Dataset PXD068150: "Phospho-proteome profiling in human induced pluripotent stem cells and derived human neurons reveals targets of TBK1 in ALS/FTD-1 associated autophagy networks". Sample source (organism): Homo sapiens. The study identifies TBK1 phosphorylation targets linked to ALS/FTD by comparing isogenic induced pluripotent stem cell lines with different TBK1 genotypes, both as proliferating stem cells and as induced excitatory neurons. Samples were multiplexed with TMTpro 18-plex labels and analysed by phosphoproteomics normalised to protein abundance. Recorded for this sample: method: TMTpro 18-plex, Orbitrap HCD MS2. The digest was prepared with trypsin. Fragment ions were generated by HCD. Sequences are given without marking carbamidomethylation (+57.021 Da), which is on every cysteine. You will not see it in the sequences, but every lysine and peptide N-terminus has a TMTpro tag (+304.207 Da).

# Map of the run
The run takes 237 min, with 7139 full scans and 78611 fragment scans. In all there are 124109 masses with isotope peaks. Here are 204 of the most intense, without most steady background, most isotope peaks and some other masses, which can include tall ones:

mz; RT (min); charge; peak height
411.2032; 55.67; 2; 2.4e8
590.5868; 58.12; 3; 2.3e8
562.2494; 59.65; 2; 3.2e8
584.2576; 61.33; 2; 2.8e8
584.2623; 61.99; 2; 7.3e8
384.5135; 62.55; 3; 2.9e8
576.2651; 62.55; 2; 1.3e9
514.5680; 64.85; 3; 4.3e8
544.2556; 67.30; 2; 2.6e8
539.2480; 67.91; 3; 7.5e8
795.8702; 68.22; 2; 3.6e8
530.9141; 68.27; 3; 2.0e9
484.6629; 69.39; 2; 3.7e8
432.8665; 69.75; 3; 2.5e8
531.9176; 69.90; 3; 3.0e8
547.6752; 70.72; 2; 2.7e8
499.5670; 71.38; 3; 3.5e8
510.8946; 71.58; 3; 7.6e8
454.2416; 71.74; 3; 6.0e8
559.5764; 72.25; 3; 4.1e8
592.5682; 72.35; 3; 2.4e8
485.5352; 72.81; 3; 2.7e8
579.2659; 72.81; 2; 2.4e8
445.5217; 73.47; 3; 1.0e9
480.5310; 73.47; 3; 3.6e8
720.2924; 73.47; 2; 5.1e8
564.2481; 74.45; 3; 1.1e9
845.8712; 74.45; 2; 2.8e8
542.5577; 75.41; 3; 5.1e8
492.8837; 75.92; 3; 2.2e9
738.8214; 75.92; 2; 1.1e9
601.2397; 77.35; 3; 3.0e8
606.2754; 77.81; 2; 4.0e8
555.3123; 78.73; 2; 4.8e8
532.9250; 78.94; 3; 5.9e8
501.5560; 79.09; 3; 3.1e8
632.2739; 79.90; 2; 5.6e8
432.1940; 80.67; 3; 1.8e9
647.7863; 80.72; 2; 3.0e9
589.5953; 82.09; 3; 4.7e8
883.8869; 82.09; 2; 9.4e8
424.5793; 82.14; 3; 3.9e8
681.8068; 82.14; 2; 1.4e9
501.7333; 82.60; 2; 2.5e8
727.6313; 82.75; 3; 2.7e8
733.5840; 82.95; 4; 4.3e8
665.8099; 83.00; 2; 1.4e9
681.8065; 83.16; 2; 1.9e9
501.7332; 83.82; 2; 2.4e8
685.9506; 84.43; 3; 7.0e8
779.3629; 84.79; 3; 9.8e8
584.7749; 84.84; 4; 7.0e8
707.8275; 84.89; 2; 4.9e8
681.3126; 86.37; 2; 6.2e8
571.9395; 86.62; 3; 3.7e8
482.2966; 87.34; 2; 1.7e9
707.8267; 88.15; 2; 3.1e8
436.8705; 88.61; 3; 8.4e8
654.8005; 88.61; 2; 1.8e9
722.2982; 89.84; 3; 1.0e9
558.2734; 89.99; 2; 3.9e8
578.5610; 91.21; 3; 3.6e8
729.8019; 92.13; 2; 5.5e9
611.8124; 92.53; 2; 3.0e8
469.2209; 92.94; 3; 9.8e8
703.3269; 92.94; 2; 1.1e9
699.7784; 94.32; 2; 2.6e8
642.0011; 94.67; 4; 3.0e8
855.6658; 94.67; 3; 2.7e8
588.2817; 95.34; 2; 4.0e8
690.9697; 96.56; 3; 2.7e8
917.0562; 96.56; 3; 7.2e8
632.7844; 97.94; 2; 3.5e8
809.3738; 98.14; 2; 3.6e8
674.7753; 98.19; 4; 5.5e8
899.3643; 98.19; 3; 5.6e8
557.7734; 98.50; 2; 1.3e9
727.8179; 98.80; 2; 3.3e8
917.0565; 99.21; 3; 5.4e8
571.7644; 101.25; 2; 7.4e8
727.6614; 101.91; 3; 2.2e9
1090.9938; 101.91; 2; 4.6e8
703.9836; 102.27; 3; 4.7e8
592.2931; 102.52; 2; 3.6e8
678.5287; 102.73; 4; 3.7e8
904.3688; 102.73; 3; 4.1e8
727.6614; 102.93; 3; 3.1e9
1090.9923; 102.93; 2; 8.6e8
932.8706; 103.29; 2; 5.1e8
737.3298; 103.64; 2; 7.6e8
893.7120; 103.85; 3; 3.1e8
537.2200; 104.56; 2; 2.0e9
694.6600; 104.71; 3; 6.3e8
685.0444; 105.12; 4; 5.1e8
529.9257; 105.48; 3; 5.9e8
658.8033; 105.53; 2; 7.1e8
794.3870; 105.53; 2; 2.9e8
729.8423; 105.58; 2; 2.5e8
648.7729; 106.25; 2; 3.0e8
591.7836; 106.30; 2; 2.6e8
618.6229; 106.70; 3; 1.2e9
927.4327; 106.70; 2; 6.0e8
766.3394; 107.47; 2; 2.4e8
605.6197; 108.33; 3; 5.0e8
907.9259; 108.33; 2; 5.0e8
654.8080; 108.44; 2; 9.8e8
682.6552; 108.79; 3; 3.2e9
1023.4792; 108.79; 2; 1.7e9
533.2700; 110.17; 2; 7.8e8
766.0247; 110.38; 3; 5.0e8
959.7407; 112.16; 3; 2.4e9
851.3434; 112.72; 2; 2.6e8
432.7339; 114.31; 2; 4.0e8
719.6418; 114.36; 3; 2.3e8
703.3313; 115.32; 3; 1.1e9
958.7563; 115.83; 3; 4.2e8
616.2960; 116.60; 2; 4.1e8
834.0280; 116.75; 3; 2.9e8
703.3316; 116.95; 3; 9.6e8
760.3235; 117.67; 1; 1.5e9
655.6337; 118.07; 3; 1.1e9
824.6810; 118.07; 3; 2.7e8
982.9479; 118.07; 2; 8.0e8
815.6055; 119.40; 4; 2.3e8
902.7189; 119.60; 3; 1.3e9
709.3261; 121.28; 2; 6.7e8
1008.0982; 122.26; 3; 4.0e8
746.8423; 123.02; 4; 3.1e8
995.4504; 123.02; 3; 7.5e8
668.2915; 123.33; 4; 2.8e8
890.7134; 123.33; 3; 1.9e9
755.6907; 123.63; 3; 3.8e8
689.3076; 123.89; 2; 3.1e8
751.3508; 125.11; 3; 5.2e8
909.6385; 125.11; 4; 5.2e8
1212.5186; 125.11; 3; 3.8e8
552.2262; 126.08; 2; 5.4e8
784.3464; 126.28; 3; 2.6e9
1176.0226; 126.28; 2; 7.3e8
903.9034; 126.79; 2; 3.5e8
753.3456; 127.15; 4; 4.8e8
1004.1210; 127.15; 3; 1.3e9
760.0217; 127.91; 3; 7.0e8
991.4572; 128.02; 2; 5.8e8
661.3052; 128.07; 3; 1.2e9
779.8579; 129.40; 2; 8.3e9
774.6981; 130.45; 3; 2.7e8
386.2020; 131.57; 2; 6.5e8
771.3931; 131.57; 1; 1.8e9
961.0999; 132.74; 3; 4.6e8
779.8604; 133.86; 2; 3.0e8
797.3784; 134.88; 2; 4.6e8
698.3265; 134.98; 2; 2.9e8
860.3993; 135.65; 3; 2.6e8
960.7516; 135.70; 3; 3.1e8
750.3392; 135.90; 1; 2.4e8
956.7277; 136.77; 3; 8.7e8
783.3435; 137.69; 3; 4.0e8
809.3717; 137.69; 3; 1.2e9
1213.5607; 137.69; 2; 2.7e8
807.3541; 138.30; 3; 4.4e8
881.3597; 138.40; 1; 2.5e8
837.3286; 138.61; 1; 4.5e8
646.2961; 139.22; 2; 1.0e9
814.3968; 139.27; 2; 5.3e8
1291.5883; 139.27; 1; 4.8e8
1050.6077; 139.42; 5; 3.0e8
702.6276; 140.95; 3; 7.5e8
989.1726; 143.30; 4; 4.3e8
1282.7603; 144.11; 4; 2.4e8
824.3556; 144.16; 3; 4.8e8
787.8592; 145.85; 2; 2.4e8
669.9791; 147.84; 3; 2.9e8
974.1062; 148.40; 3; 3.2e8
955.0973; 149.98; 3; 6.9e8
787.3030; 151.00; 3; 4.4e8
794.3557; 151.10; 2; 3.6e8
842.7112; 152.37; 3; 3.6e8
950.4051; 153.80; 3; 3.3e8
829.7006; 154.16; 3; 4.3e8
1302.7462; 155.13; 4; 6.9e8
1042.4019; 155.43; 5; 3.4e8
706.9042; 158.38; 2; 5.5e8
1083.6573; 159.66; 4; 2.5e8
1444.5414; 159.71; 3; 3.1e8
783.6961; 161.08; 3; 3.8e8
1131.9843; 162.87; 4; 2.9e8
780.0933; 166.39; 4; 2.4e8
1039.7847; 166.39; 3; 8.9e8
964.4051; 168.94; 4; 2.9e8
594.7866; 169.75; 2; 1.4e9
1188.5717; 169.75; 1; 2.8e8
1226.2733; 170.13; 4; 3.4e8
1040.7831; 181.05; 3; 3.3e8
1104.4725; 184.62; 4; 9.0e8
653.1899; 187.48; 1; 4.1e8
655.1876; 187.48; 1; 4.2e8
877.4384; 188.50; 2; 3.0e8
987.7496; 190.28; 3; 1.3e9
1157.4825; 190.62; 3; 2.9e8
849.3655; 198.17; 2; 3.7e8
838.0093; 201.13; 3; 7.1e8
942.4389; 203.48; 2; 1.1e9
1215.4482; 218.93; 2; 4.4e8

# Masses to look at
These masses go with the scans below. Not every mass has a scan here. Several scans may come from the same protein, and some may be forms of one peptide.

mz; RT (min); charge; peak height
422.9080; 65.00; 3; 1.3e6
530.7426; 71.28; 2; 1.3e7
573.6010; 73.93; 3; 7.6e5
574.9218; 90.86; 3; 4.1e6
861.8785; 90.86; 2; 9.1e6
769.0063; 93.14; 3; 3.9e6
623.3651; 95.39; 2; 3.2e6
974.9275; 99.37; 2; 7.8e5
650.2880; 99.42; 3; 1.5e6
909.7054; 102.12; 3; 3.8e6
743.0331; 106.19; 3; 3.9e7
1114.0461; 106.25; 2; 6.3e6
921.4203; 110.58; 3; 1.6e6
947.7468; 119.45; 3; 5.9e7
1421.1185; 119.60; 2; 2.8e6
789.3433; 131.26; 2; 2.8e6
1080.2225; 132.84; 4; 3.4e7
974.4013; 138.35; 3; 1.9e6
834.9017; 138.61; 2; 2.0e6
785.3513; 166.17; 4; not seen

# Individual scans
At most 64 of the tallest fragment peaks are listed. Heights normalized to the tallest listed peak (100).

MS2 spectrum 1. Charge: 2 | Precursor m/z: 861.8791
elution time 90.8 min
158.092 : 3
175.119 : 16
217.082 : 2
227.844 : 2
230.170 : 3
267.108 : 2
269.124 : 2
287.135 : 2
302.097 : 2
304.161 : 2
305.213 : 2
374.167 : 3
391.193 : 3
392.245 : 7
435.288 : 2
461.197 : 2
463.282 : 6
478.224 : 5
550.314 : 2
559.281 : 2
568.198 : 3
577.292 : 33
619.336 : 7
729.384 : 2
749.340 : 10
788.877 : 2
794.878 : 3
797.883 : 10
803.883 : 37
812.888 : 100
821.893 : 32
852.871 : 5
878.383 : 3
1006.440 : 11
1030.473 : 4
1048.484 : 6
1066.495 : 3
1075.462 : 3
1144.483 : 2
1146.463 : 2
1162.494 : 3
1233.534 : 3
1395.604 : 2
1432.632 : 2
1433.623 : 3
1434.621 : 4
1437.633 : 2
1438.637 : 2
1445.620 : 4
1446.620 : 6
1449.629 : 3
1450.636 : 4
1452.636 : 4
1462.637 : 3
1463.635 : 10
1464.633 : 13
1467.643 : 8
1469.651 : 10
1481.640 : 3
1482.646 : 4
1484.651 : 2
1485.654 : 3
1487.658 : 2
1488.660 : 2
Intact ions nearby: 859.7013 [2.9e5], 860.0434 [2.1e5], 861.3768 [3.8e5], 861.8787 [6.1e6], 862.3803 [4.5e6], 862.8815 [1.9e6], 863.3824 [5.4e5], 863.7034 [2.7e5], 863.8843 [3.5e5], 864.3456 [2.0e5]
Explained peaks: 175.119 [y1+ +R], 304.161 [y2+ +E], 391.193 [y3+ +S], 478.224 [y4+ +S], 577.292 [y5+ +V], 749.340 [y7+ +GD], 878.383 [y8+ +E], 1006.440 [y10+ +GA], 392.245 [b1+ +S], 463.282 [b2+ +A], 550.314 [b3+ +S], 1146.463 [b9+], 158.092 [y1-NH3+], 287.135 [y2-NH3+], 374.167 [y3-NH3+], 461.197 [y4-NH3+], 559.281 [y5-H2O+], 1075.462 [y11-H3PO4+], 1162.494 [y12-H3PO4+], 1233.534 [y13-H3PO4+], 619.336 [b4-H3PO4+], 1048.484 [b9-H3PO4+], 435.288 [a2+], 812.888 [prec-H3PO4++], 852.871 [prec-H2O++], 217.082 [internal SE], 302.097 [internal EGD], 305.213 [tag ion]
Interpretation: SASS[+79.9663]GAEGDVSSER
Probability correct: 0.99
Could also be: none

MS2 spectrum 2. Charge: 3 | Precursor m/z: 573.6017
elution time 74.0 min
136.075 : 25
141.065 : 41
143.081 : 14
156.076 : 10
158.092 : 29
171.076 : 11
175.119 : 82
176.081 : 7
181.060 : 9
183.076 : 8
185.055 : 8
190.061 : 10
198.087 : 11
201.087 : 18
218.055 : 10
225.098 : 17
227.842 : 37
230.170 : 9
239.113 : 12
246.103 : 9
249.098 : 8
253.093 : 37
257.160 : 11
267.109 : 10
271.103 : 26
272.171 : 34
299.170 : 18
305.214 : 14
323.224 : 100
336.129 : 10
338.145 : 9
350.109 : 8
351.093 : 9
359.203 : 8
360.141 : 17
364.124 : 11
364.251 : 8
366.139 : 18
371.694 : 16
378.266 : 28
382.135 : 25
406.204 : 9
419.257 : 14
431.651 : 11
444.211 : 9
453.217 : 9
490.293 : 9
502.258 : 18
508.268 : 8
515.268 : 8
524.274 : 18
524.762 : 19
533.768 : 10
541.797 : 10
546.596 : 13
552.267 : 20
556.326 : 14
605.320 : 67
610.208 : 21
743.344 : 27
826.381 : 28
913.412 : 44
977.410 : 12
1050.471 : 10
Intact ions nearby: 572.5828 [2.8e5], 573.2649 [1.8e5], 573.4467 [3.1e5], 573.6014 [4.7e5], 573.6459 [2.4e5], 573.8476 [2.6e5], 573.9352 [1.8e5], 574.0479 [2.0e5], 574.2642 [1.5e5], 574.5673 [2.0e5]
Explained peaks: 175.119 [y1+ +R], 743.344 [y5+], 977.410 [y7+ +SM[+15.9949]], 419.257 [b1+ +N], 490.293 [b2+ +A], 605.320 [b3+ +D], 371.694 [b4++ +H], 158.092 [y1-NH3+], 826.381 [y6-CH4SO+], 913.412 [y7-CH4SO+], 1050.471 [y8-CH4SO+], 406.204 [b5-H2O++], 552.267 [prec-CH4SO+++], 136.075 [imm Y], 305.214 [tag ion]
Interpretation: NADHSM[+15.9949]NYQYR
Probability correct: 0.99
Could also be: none

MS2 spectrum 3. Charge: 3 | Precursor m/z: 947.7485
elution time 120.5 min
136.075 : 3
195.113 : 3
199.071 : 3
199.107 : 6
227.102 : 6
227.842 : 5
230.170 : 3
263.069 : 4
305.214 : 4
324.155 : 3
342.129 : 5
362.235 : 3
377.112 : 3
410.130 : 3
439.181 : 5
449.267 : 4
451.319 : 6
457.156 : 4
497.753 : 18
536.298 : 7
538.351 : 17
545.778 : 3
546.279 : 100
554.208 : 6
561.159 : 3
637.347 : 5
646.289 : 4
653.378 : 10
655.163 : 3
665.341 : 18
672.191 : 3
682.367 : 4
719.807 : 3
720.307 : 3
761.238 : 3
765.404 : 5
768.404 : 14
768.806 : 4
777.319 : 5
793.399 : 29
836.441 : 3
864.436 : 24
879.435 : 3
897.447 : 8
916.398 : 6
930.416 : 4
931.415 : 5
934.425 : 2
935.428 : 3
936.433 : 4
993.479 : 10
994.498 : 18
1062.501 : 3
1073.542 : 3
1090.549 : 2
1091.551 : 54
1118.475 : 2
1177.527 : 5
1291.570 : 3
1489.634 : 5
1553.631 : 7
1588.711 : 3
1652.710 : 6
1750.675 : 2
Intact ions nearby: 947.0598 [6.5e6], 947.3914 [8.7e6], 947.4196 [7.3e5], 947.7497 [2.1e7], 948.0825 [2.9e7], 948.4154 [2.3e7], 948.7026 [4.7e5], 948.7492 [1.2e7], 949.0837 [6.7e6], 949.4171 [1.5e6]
Explained peaks: 451.319 [y1+ +K], 538.351 [y2+ +S], 653.378 [y3+ +D], 768.404 [y4+ +D], 897.447 [y5+ +E], 994.498 [y6+ +P], 497.753 [y6++], 1091.551 [y7+ +P], 546.279 [y7++], 362.235 [b1+ +G], 449.267 [b2+ +S], 536.298 [b3+ +S], 665.341 [b4+ +E], 793.399 [b5+ +Q], 864.436 [b6+ +A], 993.479 [b7+ +E], 1750.675 [b13+], 879.435 [y5-H2O+], 1073.542 [y7-H2O+], 1062.501 [b8-H3PO4+], 1177.527 [b9-H3PO4+], 1291.570 [b10-H3PO4+], 1553.631 [b12-H3PO4+], 1652.710 [b13-H3PO4+], 637.347 [a4+], 765.404 [a5+], 836.441 [a6+], 195.113 [internal PP], 199.107 [internal PE-CO], 227.102 [internal PE], 263.069 [internal M[+15.9949]D], 324.155 [internal PPE], 342.129 [internal PED], 377.112 [internal DNM[+15.9949]], 439.181 [internal PPED], 457.156 [internal PEDD], 554.208 [internal PPEDD], 305.214 [tag ion]
Interpretation: GSSEQAES[+79.9663]DNM[+15.9949]DVPPEDDSK
Probability correct: 0.99
Could also be: none

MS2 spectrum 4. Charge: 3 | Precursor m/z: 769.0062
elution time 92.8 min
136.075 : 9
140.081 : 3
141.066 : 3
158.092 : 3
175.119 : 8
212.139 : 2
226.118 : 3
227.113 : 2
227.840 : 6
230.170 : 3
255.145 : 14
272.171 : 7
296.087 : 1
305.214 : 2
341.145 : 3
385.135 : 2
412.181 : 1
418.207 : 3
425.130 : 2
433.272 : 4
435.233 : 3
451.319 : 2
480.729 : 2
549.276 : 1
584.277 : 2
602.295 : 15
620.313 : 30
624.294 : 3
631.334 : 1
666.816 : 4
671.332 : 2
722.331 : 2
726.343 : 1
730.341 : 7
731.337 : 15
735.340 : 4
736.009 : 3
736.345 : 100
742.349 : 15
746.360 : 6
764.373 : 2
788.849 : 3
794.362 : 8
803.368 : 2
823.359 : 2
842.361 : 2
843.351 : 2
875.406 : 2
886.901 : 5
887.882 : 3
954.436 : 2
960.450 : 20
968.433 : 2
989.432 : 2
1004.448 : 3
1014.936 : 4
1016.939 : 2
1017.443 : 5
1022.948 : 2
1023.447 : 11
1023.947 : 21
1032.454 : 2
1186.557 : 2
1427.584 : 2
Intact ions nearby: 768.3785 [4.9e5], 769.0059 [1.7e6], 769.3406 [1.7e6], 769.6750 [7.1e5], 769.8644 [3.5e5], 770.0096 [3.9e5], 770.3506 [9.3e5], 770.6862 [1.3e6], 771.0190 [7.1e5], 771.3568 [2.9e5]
Explained peaks: 175.119 [y1+ +R], 272.171 [y2+ +P], 435.233 [y3+ +Y], 549.276 [y4+ +N], 620.313 [y5+ +A], 735.340 [y6+ +N[+0.9840]], 960.450 [y8+ +PQ], 480.729 [y8++], 433.272 [b1+ +Q], 764.373 [b4+ +ESD], 843.351 [b11++], 158.092 [y1-NH3+], 255.145 [y2-NH3+], 418.207 [y3-NH3+], 722.331 [y12-H3PO4++], 823.359 [y14-H3PO4++], 887.882 [y15-H3PO4++], 631.334 [b3-H2O+], 746.360 [b4-H2O+], 875.406 [b5-H2O+], 1004.448 [b6-H2O+], 624.294 [b8-H3PO4++], 794.362 [b11-H3PO4++], 886.901 [b13-H3PO4++], 968.433 [b14-H3PO4++], 736.345 [prec-H3PO4+++], 226.118 [internal PQ], 341.145 [internal PQN[+0.9840]], 412.181 [internal PQN[+0.9840]A], 136.075 [imm Y], 305.214 [tag ion]
Interpretation: QESDEES[+79.9663]RPQN[+0.9840]ANYPR
Probability correct: 0.90
Could also be: none

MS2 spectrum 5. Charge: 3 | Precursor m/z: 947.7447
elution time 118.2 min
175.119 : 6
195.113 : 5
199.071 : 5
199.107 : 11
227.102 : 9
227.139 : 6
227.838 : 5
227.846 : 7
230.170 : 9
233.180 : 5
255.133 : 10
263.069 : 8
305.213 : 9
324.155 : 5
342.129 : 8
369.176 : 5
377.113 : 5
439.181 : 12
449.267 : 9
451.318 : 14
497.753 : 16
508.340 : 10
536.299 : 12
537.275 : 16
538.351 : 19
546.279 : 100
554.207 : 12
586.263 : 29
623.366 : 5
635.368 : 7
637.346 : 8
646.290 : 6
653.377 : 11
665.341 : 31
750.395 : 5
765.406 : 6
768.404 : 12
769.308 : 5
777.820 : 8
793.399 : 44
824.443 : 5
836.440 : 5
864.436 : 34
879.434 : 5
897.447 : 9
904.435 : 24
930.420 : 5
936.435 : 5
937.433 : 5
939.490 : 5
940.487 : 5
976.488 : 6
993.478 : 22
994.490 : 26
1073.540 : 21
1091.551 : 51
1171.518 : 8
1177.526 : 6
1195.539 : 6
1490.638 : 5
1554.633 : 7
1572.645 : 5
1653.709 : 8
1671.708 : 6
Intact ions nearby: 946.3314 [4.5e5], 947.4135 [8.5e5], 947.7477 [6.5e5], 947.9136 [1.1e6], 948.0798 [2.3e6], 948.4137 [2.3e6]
The same precursor as scan 3, but 2 min earlier. Shared peaks include scan 3's y2+, y3+, y4+, y5+, y6+, y6++, y7+ and y7++.
Explained peaks: 451.318 [y1+ +K], 538.351 [y2+ +S], 653.377 [y3+ +D], 768.404 [y4+ +D], 897.447 [y5+ +E], 994.490 [y6+ +P], 497.753 [y6++], 1091.551 [y7+ +P], 546.279 [y7++], 449.267 [b2+ +GS], 536.299 [b3+ +S], 665.341 [b4+ +E], 793.399 [b5+ +Q], 864.436 [b6+ +A], 993.478 [b7+ +E], 635.368 [y3-H2O+], 750.395 [y4-H2O+], 879.434 [y5-H2O+], 976.488 [y6-H2O+], 1073.540 [y7-H2O+], 537.275 [y7-H2O++], 1177.526 [b9-H3PO4+], 637.346 [a4+], 765.406 [a5+], 836.440 [a6+], 195.113 [internal PP], 199.107 [internal PE-CO], 227.102 [internal PE], 263.069 [internal M[+15.9949]D], 324.155 [internal PPE], 342.129 [internal PED], 377.113 [internal DNM[+15.9949]], 439.181 [internal PPED], 554.207 [internal PPEDD], 305.213 [tag ion]
Interpretation: GSSEQAES[+79.9663]DNM[+15.9949]DVPPEDDSK
Probability correct: 0.99
Could also be: none

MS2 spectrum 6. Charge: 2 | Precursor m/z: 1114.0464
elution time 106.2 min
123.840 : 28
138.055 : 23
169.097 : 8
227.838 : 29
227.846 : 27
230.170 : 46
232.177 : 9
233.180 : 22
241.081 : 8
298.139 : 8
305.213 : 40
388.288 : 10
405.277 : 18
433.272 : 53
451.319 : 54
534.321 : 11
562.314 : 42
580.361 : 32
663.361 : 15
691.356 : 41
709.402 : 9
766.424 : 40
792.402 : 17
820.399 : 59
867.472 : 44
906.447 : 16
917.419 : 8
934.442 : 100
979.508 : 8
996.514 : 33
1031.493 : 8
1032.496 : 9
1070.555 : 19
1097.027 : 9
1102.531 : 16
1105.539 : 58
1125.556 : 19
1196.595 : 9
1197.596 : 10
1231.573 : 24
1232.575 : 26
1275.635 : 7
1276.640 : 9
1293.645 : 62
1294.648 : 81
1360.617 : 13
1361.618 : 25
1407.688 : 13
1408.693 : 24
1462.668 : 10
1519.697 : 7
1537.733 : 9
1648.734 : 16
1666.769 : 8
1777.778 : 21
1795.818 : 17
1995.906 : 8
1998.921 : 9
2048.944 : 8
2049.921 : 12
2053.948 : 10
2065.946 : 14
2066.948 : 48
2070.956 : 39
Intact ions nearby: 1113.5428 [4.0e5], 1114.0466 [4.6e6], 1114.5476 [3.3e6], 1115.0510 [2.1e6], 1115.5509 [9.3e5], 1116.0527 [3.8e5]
Explained peaks: 451.319 [y1+ +K], 580.361 [y2+ +E], 709.402 [y3+ +E], 766.424 [y4+ +G], 867.472 [y5+ +T], 996.514 [y6+ +E], 1125.556 [y7+ +E], 1196.595 [y8+ +A], 1293.645 [y9+ +P], 1407.688 [y10+ +N], 433.272 [b1+ +Q], 562.314 [b2+ +E], 691.356 [b3+ +E], 820.399 [b4+ +E], 934.442 [b5+ +N], 1031.493 [b6+ +P], 1102.531 [b7+ +A], 1231.573 [b8+ +E], 1360.617 [b9+ +E], 1275.635 [y9-H2O+], 1519.697 [y11-NH3+], 1648.734 [y12-NH3+], 1777.778 [y13-NH3+], 917.419 [b5-NH3+], 405.277 [a1+], 534.321 [a2+], 663.361 [a3+], 792.402 [a4+], 906.447 [a5+], 1105.539 [prec-NH3++], 169.097 [internal PA], 298.139 [internal PAE], 305.213 [tag ion], 1032.496 [b6+ iso1], 1197.596 [y8+ iso1], 1232.575 [b8+ iso1], 1276.640 [y9-H2O+ iso1], 1294.648 [y9+ iso1]
Interpretation: QEEENPAEETGEEK
Probability correct: 0.99
Could also be: none

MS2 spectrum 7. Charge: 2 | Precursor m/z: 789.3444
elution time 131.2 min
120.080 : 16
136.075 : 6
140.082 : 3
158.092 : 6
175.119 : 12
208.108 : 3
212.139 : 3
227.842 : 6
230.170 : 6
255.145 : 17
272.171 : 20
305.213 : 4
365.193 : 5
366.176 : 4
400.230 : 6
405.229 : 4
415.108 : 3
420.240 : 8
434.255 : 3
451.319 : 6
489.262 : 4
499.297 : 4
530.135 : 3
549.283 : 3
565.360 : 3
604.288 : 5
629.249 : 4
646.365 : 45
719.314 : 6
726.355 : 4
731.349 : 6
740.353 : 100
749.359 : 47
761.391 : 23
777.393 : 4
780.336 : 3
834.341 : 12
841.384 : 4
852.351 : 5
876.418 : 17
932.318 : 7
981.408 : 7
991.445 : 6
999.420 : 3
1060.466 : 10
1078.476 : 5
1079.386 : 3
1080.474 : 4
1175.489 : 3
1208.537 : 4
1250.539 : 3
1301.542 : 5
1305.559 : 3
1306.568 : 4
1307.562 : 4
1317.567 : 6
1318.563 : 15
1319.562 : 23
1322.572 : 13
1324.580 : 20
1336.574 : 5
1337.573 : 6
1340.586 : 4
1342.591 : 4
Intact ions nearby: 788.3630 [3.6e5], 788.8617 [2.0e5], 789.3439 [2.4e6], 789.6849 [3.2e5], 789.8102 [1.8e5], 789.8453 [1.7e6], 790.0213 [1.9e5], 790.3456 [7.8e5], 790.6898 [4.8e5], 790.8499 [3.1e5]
Explained peaks: 175.119 [y1+ +R], 272.171 [y2+ +P], 400.230 [y3+ +Q], 499.297 [y4+ +V], 646.365 [y5+ +F], 761.391 [y6+ +D], 876.418 [y7+ +D], 991.445 [y8+ +D], 420.240 [b1+ +D], 932.318 [b5+], 1079.386 [b6+ +F], 158.092 [y1-NH3+], 255.145 [y2-NH3+], 1060.466 [y9-H3PO4+], 489.262 [b2-H3PO4+], 604.288 [b3-H3PO4+], 719.314 [b4-H3PO4+], 834.341 [b5-H3PO4+], 981.408 [b6-H3PO4+], 1080.474 [b7-H3PO4+], 1208.537 [b8-H3PO4+], 740.353 [prec-H3PO4++], 780.336 [prec-H2O++], 120.080 [imm F], 305.213 [tag ion]
Interpretation: DS[+79.9663]DDDFVQPR
Probability correct: 0.99
Could also be: none

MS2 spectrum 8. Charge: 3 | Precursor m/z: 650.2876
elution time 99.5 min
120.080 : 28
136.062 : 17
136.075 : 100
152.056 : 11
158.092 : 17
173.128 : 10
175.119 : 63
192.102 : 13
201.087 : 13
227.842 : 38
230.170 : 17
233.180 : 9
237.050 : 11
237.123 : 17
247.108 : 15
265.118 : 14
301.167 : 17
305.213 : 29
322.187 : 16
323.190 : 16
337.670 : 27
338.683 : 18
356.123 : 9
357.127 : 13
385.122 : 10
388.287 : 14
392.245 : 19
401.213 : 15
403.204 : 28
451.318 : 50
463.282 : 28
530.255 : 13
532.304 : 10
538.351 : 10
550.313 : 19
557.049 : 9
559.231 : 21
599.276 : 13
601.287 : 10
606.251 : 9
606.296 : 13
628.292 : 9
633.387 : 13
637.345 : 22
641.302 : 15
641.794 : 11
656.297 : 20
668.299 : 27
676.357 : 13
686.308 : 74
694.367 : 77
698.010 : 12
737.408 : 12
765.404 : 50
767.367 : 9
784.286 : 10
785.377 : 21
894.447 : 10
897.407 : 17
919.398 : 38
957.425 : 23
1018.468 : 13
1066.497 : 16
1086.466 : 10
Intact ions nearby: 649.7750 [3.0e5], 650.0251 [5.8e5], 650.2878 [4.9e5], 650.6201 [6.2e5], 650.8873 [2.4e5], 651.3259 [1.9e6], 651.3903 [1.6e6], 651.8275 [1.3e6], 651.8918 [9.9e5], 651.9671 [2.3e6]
Compared with scan 1, the neutral mass is about 226.10 Da heavier. Recurring here: that scan's b1+, b2+ and b3+. Shifted by that mass: that scan's y1+ to 401.213 (y3+ here), y2+ to 530.255 (y4+ here).
Explained peaks: 401.213 [y3+ +REP], 530.255 [y4+ +E], 784.286 [y6+ +SS[+79.9663]], 392.245 [b1+ +S], 463.282 [b2+ +A], 550.313 [b3+ +S], 637.345 [b4+ +S], 694.367 [b5+ +G], 765.404 [b6+ +A], 894.447 [b7+ +E], 1066.497 [b9+ +GD], 599.276 [y5-H3PO4+], 686.308 [y6-H3PO4+], 785.377 [y7-H3PO4+], 957.425 [y9-H3PO4+], 1086.466 [y10-H3PO4+], 532.304 [b3-H2O+], 676.357 [b5-H2O+], 737.408 [a6+], 305.213 [tag ion]
Interpretation: SASSGAEGDVSS[+79.9663]EREP
Probability correct: 0.90
Could also be: SASSGAEGDVS[+79.9663]SEREP, probability 0.05
Localization is not certain.

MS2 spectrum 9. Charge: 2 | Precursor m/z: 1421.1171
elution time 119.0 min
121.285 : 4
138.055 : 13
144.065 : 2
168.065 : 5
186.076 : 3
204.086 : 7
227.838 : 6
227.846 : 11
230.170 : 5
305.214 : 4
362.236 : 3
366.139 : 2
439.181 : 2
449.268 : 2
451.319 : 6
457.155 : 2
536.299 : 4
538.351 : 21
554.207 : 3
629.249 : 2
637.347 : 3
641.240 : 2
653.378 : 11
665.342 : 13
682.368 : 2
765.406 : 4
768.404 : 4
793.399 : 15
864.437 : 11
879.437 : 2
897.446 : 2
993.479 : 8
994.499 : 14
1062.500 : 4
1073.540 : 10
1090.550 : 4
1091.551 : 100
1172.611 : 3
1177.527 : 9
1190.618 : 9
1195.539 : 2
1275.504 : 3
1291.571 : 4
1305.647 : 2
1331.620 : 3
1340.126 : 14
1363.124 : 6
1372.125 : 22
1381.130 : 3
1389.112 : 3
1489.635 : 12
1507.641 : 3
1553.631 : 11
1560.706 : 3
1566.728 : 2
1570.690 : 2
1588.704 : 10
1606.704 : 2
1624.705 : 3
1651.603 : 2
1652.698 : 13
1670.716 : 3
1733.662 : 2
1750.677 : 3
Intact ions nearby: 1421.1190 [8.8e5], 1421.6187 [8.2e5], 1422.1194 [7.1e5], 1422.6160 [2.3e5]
Same neutral mass as scan 3, in a different charge state, but 2 min earlier. Recurring here: that scan's b13+, y1+, y2+, y3+, y4+, y5+, y6+ and y7+.
Explained peaks: 451.319 [y1+ +K], 538.351 [y2+ +S], 653.378 [y3+ +D], 768.404 [y4+ +D], 897.446 [y5+ +E], 994.499 [y6+ +P], 1091.551 [y7+ +P], 1190.618 [y8+ +V], 1305.647 [y9+ +D], 1566.728 [y11+ +NM[+15.9949]], 362.236 [b1+ +G], 449.268 [b2+ +S], 536.299 [b3+ +S], 665.342 [b4+ +E], 793.399 [b5+ +Q], 864.437 [b6+ +A], 993.479 [b7+ +E], 1275.504 [b9+ +S[+79.9663]D], 1651.603 [b12+ +NM[+15.9949]D], 1750.677 [b13+ +V], 879.437 [y5-H2O+], 1073.540 [y7-H2O+], 1172.611 [y8-H2O+], 1062.500 [b8-H3PO4+], 1177.527 [b9-H3PO4+], 1291.571 [b10-H3PO4+], 1553.631 [b12-H3PO4+], 1652.698 [b13-H3PO4+], 1733.662 [b13-NH3+], 637.347 [a4+], 765.406 [a5+], 1372.125 [prec-H3PO4++], 1389.112 [prec-CH4SO++], 439.181 [internal PPED], 457.155 [internal PEDD], 554.207 [internal PPEDD], 641.240 [internal PPEDDS], 305.214 [tag ion]
Interpretation: GSSEQAES[+79.9663]DNM[+15.9949]DVPPEDDSK
Probability correct: 0.99
Could also be: none

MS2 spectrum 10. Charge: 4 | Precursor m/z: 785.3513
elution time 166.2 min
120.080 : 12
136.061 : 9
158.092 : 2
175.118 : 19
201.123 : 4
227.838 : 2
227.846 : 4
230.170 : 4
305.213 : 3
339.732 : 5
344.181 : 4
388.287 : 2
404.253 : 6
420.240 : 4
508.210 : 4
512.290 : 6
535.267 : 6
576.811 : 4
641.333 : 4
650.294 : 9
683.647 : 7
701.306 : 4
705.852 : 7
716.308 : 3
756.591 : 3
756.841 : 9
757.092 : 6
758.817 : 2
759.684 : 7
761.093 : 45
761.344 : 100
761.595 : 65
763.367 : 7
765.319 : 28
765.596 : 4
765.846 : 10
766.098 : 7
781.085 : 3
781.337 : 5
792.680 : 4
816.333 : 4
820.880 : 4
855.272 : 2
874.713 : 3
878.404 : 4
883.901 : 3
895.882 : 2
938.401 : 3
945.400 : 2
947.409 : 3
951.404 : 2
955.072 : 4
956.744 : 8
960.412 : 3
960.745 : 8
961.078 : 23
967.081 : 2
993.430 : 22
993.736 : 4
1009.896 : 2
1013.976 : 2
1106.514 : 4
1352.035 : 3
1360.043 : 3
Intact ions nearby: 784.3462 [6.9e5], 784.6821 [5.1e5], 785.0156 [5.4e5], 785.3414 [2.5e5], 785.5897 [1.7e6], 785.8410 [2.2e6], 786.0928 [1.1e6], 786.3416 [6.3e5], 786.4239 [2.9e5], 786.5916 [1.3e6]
Explained peaks: -
Interpretation: unidentified

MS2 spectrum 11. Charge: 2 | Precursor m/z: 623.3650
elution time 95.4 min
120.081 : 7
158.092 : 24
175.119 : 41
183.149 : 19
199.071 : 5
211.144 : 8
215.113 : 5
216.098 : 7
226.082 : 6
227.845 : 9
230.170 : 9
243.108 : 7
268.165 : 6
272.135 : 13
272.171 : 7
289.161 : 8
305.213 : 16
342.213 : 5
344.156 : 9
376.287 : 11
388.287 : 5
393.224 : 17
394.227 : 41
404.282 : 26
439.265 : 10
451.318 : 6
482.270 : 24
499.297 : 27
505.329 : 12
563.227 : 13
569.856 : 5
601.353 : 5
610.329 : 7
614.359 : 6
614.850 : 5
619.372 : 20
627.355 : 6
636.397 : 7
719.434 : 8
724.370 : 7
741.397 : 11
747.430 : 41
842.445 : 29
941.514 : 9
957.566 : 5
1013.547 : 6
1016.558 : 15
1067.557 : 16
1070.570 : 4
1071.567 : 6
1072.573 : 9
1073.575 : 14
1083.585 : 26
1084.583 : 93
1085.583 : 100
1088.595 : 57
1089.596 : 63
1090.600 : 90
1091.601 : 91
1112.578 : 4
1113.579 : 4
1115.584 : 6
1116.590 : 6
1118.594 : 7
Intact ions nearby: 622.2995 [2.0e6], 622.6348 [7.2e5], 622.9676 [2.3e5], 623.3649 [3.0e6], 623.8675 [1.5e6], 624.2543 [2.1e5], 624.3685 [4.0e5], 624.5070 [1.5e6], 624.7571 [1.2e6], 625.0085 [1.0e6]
Explained peaks: 175.119 [y1+ +R], 289.161 [y3+ +GG], 499.297 [y5+ +PI], 627.355 [y6+ +Q], 741.397 [y7+ +N], 842.445 [y8+ +T], 404.282 [b1+ +V], 505.329 [b2+ +T], 619.372 [b3+ +N], 747.430 [b4+ +Q], 957.566 [b6+ +PI], 158.092 [y1-NH3+], 215.113 [y2-NH3+], 272.135 [y3-NH3+], 482.270 [y5-NH3+], 610.329 [y6-NH3+], 724.370 [y7-NH3+], 376.287 [a1+], 719.434 [a4+], 614.359 [prec-H2O++], 614.850 [prec-NH3++], 268.165 [internal PIG], 344.156 [internal TNQ], 305.213 [tag ion]
Interpretation: VTNQPIGGR
Probability correct: 0.99
Could also be: none

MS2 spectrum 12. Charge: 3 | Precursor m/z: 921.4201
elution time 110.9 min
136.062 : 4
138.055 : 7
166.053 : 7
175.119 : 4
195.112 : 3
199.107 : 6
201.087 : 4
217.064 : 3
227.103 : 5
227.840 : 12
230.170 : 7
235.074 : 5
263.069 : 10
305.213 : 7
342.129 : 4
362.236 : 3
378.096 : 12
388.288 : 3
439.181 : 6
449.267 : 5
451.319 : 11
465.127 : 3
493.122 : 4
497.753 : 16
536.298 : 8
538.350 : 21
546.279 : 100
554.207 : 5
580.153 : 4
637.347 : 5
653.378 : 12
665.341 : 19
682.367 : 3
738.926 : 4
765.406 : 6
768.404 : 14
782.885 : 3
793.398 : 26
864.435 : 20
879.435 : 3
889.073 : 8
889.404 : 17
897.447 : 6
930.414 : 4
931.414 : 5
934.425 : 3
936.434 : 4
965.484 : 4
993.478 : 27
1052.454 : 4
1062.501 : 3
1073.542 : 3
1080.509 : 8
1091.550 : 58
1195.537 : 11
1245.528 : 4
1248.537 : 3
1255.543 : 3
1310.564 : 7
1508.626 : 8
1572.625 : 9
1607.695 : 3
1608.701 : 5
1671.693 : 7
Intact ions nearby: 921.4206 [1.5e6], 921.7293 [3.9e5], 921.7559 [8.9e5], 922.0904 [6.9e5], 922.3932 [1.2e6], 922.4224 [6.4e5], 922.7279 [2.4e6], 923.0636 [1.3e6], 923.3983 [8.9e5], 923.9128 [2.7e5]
Against scan 5, the neutral mass is about 78.97 Da lighter. Shared peaks include scan 5's y1+, y2+, y3+, y4+, y5+, y6++, y7+ and y7++.
Explained peaks: 451.319 [y1+ +K], 538.350 [y2+ +S], 653.378 [y3+ +D], 768.404 [y4+ +D], 897.447 [y5+ +E], 497.753 [y6++ +P], 1091.550 [y7+ +P], 546.279 [y7++], 362.236 [b1+ +G], 449.267 [b2+ +S], 536.298 [b3+ +S], 665.341 [b4+ +E], 793.398 [b5+ +Q], 864.435 [b6+ +A], 993.478 [b7+ +E], 1080.509 [b8+ +S], 1195.537 [b9+ +D], 1310.564 [b10+ +N[+0.9840]], 1572.625 [b12+ +M[+15.9949]D], 1671.693 [b13+ +V], 879.435 [y5-H2O+], 1073.542 [y7-H2O+], 1062.501 [b8-H2O+], 1508.626 [b12-CH4SO+], 1607.695 [b13-CH4SO+], 637.347 [a4+], 765.406 [a5+], 965.484 [a7+], 195.112 [internal PP], 199.107 [internal PE-CO], 201.087 [internal AE], 227.103 [internal PE], 235.074 [internal N[+0.9840]M[+15.9949]-CO], 263.069 [internal N[+0.9840]M[+15.9949]], 342.129 [internal PED], 378.096 [internal DN[+0.9840]M[+15.9949]], 439.181 [internal PPED], 465.127 [internal SDN[+0.9840]M[+15.9949]], 493.122 [internal DN[+0.9840]M[+15.9949]D], 554.207 [internal PPEDD], 305.213 [tag ion], 1608.701 [b13-CH4SO+ iso1]
Interpretation: GSSEQAESDN[+0.9840]M[+15.9949]DVPPEDDSK
Probability correct: 0.99
Could also be: none

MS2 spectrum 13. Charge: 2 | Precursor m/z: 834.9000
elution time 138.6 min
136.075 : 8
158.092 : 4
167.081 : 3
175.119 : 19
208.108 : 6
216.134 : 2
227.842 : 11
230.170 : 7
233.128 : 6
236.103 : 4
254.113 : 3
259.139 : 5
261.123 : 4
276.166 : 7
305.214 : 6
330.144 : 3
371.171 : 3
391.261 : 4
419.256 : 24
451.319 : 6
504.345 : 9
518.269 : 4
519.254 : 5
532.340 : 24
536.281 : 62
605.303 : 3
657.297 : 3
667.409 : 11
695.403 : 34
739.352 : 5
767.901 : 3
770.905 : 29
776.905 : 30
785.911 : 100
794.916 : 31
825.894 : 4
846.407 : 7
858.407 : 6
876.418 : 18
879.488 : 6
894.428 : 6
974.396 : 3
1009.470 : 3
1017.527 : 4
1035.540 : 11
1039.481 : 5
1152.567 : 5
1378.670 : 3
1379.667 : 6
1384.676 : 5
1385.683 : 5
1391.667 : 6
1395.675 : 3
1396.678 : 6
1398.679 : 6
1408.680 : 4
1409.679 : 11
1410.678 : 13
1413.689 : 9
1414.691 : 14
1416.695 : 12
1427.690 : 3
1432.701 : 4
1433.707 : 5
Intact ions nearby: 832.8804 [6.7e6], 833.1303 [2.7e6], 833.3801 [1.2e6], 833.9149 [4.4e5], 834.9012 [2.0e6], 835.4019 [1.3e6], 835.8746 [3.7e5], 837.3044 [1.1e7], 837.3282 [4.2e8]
Explained peaks: 175.119 [y1+ +R], 276.166 [y2+ +T], 536.281 [y4+ +PY], 974.396 [y8+], 419.256 [b1+ +N], 532.340 [b2+ +L], 695.403 [b3+ +Y], 879.488 [b5+ +PS], 158.092 [y1-NH3+], 259.139 [y2-NH3+], 518.269 [y4-H2O+], 519.254 [y4-NH3+], 605.303 [y5-H3PO4+], 876.418 [y8-H3PO4+], 1039.481 [y9-H3PO4+], 1152.567 [y10-H3PO4+], 1035.540 [b7-H3PO4+], 391.261 [a1+], 504.345 [a2+], 667.409 [a3+], 785.911 [prec-H3PO4++], 825.894 [prec-H2O++], 233.128 [internal YP-CO], 261.123 [internal YP], 136.075 [imm Y], 305.214 [tag ion]
Interpretation: NLYPSSS[+79.9663]PYTR
Probability correct: 0.95
Could also be: none

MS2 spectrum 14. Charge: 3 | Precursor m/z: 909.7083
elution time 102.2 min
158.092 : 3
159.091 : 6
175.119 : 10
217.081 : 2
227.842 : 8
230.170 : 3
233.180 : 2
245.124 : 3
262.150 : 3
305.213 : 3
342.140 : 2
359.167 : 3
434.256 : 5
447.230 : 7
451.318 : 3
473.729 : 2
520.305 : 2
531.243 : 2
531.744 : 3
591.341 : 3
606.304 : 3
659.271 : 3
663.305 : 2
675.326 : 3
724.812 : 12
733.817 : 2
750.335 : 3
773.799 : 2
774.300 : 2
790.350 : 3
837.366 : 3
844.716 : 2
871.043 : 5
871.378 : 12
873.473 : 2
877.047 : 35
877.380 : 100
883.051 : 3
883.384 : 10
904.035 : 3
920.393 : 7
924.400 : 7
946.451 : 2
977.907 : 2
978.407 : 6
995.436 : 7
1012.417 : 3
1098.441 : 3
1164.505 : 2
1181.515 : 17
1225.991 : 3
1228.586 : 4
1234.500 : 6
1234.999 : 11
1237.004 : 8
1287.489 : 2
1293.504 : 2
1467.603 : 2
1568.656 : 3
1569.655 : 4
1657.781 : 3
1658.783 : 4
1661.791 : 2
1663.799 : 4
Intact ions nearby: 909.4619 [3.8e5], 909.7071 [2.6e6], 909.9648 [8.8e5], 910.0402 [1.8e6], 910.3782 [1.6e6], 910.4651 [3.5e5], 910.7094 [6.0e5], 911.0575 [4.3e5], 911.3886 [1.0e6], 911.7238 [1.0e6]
Explained peaks: 175.119 [y1+ +R], 262.150 [y2+ +S], 447.230 [y4+ +AN], 663.305 [y6+ +SE], 750.335 [y7+ +S], 837.366 [y8+ +S], 924.400 [y9+ +S], 995.436 [y10+ +A], 1181.515 [y11+ +W], 1467.603 [y14+ +GND], 1568.656 [y15+ +T], 920.393 [y17++ +RD], 977.907 [y18++ +D], 434.256 [b1+ +E], 606.304 [b3+ +GD], 659.271 [b9++], 773.799 [b11++ +ND], 158.092 [y1-NH3+], 245.124 [y2-NH3+], 359.167 [y3-NH3+], 978.407 [y10-NH3+], 1012.417 [y19-H3PO4++], 1098.441 [y21-H3PO4++], 675.326 [b4-H3PO4+], 790.350 [b5-H3PO4+], 946.451 [b6-H3PO4+], 473.729 [b6-H3PO4++], 531.243 [b7-H3PO4++], 724.812 [b11-H3PO4++], 877.047 [prec-H3PO4+++], 904.035 [prec-NH3+++], 217.081 [internal DT], 159.091 [imm W], 305.213 [tag ion], 531.744 [b7-H3PO4++ iso1], 774.300 [b11++ iso1], 877.380 [prec-H3PO4+++ iso1], 1569.655 [y15+ iso1]
Interpretation: EGDS[+79.9663]DRDTGNDWASSSSEANSR
Probability correct: 0.99
Could also be: none

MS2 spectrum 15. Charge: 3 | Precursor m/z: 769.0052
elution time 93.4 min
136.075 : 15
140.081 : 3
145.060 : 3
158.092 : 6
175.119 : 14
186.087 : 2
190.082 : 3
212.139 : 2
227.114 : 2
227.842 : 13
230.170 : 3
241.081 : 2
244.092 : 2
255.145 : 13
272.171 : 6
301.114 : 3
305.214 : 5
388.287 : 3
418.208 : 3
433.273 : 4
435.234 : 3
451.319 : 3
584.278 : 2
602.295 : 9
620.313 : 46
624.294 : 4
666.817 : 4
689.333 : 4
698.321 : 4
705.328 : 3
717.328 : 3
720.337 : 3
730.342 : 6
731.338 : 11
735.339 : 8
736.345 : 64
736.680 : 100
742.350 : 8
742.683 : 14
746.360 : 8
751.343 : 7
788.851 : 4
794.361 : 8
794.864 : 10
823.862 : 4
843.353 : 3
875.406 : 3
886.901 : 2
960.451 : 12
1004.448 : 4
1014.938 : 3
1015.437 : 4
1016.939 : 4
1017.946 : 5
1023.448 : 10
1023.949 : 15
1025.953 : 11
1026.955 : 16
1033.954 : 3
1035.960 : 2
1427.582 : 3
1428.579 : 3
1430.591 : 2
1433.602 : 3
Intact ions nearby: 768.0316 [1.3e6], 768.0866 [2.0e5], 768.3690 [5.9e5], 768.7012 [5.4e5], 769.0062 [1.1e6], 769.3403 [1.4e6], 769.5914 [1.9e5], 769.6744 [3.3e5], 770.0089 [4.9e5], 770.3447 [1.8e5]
The same precursor as scan 4. The peaks in common include that scan's b1+, b11++, y1+, y2+, y3+, y5+, y6+ and y8+.
Explained peaks: 175.119 [y1+ +R], 272.171 [y2+ +P], 435.234 [y3+ +Y], 620.313 [y5+ +AN], 735.339 [y6+ +N[+0.9840]], 960.451 [y8+ +PQ], 433.273 [b1+ +Q], 843.353 [b11++], 158.092 [y1-NH3+], 255.145 [y2-NH3+], 418.208 [y3-NH3+], 746.360 [b4-H2O+], 875.406 [b5-H2O+], 1004.448 [b6-H2O+], 624.294 [b8-H3PO4++], 794.361 [b11-H3PO4++], 886.901 [b13-H3PO4++], 736.345 [prec-H3PO4+++], 186.087 [internal AN], 244.092 [internal QN[+0.9840]], 301.114 [internal N[+0.9840]AN], 136.075 [imm Y], 305.214 [tag ion], 736.680 [prec-H3PO4+++ iso1], 794.864 [b11-H3PO4++ iso1]
Interpretation: QESDEES[+79.9663]RPQN[+0.9840]ANYPR
Probability correct: 0.70
Could also be: none of these, probability 0.30

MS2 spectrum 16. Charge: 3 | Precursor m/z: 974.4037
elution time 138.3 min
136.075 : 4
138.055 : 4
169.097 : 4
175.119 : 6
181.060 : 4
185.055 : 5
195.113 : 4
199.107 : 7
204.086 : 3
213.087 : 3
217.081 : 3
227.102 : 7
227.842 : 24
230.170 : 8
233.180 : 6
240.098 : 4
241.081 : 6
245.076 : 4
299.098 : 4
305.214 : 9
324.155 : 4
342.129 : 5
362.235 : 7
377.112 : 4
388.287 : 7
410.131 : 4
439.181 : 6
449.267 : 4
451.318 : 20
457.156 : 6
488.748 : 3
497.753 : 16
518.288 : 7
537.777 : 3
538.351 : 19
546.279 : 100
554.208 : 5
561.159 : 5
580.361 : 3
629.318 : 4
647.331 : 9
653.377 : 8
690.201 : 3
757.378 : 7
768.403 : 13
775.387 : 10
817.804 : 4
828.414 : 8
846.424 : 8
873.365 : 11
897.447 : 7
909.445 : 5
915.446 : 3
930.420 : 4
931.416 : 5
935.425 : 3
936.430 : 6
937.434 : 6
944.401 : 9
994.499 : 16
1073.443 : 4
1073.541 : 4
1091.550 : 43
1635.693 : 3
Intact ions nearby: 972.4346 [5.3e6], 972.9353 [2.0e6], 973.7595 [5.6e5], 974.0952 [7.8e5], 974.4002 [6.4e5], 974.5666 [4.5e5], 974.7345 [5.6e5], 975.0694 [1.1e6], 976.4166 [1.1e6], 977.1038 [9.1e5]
Relative to scan 3, the neutral mass is about 79.97 Da heavier. Shared peaks include scan 3's y2+, y3+, y4+, y5+, y6+, y6++, y7+ and y7++. Moved by the same mass: scan 3's b5+ to 873.365, b6+ to 944.401, b7+ to 1073.443.
Explained peaks: 451.318 [y1+ +K], 538.351 [y2+ +S], 653.377 [y3+ +D], 768.403 [y4+ +D], 897.447 [y5+ +E], 994.499 [y6+ +P], 497.753 [y6++], 1091.550 [y7+ +P], 546.279 [y7++], 362.235 [b1+ +G], 449.267 [b2+ +S], 873.365 [b5+ +S[+79.9663]EQ], 944.401 [b6+ +A], 1073.443 [b7+ +E], 488.748 [y6-H2O++], 1073.541 [y7-H2O+], 518.288 [b3-H3PO4+], 647.331 [b4-H3PO4+], 775.387 [b5-H3PO4+], 846.424 [b6-H3PO4+], 195.113 [internal PP], 199.107 [internal PE-CO], 217.081 [internal ED-CO], 227.102 [internal PE], 245.076 [internal ED], 324.155 [internal PPE], 342.129 [internal PED], 377.112 [internal DNM[+15.9949]], 439.181 [internal PPED], 457.156 [internal PEDD], 554.208 [internal PPEDD], 305.214 [tag ion]
Interpretation: GSS[+79.9663]EQAES[+79.9663]DNM[+15.9949]DVPPEDDSK
Probability correct: 0.95
Could also be: none

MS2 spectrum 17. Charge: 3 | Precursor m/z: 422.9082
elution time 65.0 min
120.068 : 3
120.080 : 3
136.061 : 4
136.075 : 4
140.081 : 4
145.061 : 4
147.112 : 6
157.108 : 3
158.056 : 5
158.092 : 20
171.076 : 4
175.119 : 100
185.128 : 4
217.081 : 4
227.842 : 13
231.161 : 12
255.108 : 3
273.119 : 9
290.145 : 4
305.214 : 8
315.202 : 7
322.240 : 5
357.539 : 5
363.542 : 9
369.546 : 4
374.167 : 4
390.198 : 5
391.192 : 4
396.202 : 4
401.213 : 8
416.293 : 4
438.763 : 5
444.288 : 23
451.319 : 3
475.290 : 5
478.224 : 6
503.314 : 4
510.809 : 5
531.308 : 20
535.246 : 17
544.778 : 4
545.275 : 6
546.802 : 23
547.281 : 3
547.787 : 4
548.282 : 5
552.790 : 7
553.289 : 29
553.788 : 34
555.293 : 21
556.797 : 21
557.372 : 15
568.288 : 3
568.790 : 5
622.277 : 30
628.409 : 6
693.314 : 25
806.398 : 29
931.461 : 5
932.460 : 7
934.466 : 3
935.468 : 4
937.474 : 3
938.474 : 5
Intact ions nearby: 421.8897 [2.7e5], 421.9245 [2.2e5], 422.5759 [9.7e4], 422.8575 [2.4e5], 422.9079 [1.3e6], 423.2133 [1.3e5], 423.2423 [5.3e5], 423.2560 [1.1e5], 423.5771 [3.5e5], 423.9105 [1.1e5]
Explained peaks: 175.119 [y1+ +R], 290.145 [y2+ +D], 391.192 [y3+ +T], 478.224 [y4+ +S], 535.246 [y5+ +G], 622.277 [y6+ +S], 693.314 [y7+ +A], 806.398 [y8+ +L], 231.161 [b1++ +R], 438.763 [b6++], 546.802 [b8++ +TD], 157.108 [y1-H2O+], 158.092 [y1-NH3+], 273.119 [y2-NH3+], 374.167 [y3-NH3+], 557.372 [b2-NH3+], 628.409 [b3-NH3+], 145.061 [internal SG], 185.128 [internal LA], 217.081 [internal TD], 305.214 [tag ion]
Interpretation: RLASGSTDR
Probability correct: 0.99
Could also be: none

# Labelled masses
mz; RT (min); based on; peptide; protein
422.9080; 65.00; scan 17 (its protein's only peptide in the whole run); RLASGSTDR; WDR12 (rests on one peptide)
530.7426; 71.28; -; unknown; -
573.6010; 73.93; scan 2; NADHSM[+15.9949]NYQYR; ILF3
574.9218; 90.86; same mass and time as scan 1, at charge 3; SASS[+79.9663]GAEGDVSSER; DTD1
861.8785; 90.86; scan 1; SASS[+79.9663]GAEGDVSSER; DTD1
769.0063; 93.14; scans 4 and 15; QESDEES[+79.9663]RPQN[+0.9840]ANYPR; TRIM24
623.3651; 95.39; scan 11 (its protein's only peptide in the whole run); VTNQPIGGR; POLR1B (rests on one peptide)
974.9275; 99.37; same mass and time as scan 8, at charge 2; SASSGAEGDVSS[+79.9663]EREP (site uncertain); DTD1
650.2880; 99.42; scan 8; SASSGAEGDVSS[+79.9663]EREP (site uncertain); DTD1
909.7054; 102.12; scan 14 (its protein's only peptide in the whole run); EGDS[+79.9663]DRDTGNDWASSSSEANSR; EZH1 (rests on one peptide)
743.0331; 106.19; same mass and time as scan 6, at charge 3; QEEENPAEETGEEK; ENSA
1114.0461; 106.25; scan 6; QEEENPAEETGEEK; ENSA
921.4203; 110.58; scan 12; GSSEQAESDN[+0.9840]M[+15.9949]DVPPEDDSK; ILF3
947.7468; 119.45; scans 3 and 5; GSSEQAES[+79.9663]DNM[+15.9949]DVPPEDDSK; ILF3
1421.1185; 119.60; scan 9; GSSEQAES[+79.9663]DNM[+15.9949]DVPPEDDSK; ILF3
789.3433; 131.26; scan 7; DS[+79.9663]DDDFVQPR; TRIM24
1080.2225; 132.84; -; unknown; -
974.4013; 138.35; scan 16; GSS[+79.9663]EQAES[+79.9663]DNM[+15.9949]DVPPEDDSK; ILF3
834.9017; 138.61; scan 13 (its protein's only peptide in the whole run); NLYPSSS[+79.9663]PYTR; SUGT1 (rests on one peptide)
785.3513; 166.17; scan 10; unknown; -

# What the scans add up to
- Scans 1 and 8: 2 peptides of D-aminoacyl-tRNA deacylase 1 (DTD1, Q8TEA8). These scans cover residues 194-209 of its 209 residues.
- Scans 2, 3, 5, 9, 12 and 16: 2 peptides of Interleukin enhancer-binding factor 3 (ILF3, Q12906). These scans cover residues 55-74 and 884-894 of its 894 residues.
- Scans 4 and 7: 2 peptides of Transcription intermediary factor 1-alpha (TRIM24, O15164). These scans cover residues 742-757 and 1027-1036 of its 1050 residues. Scan 15 may belong here too.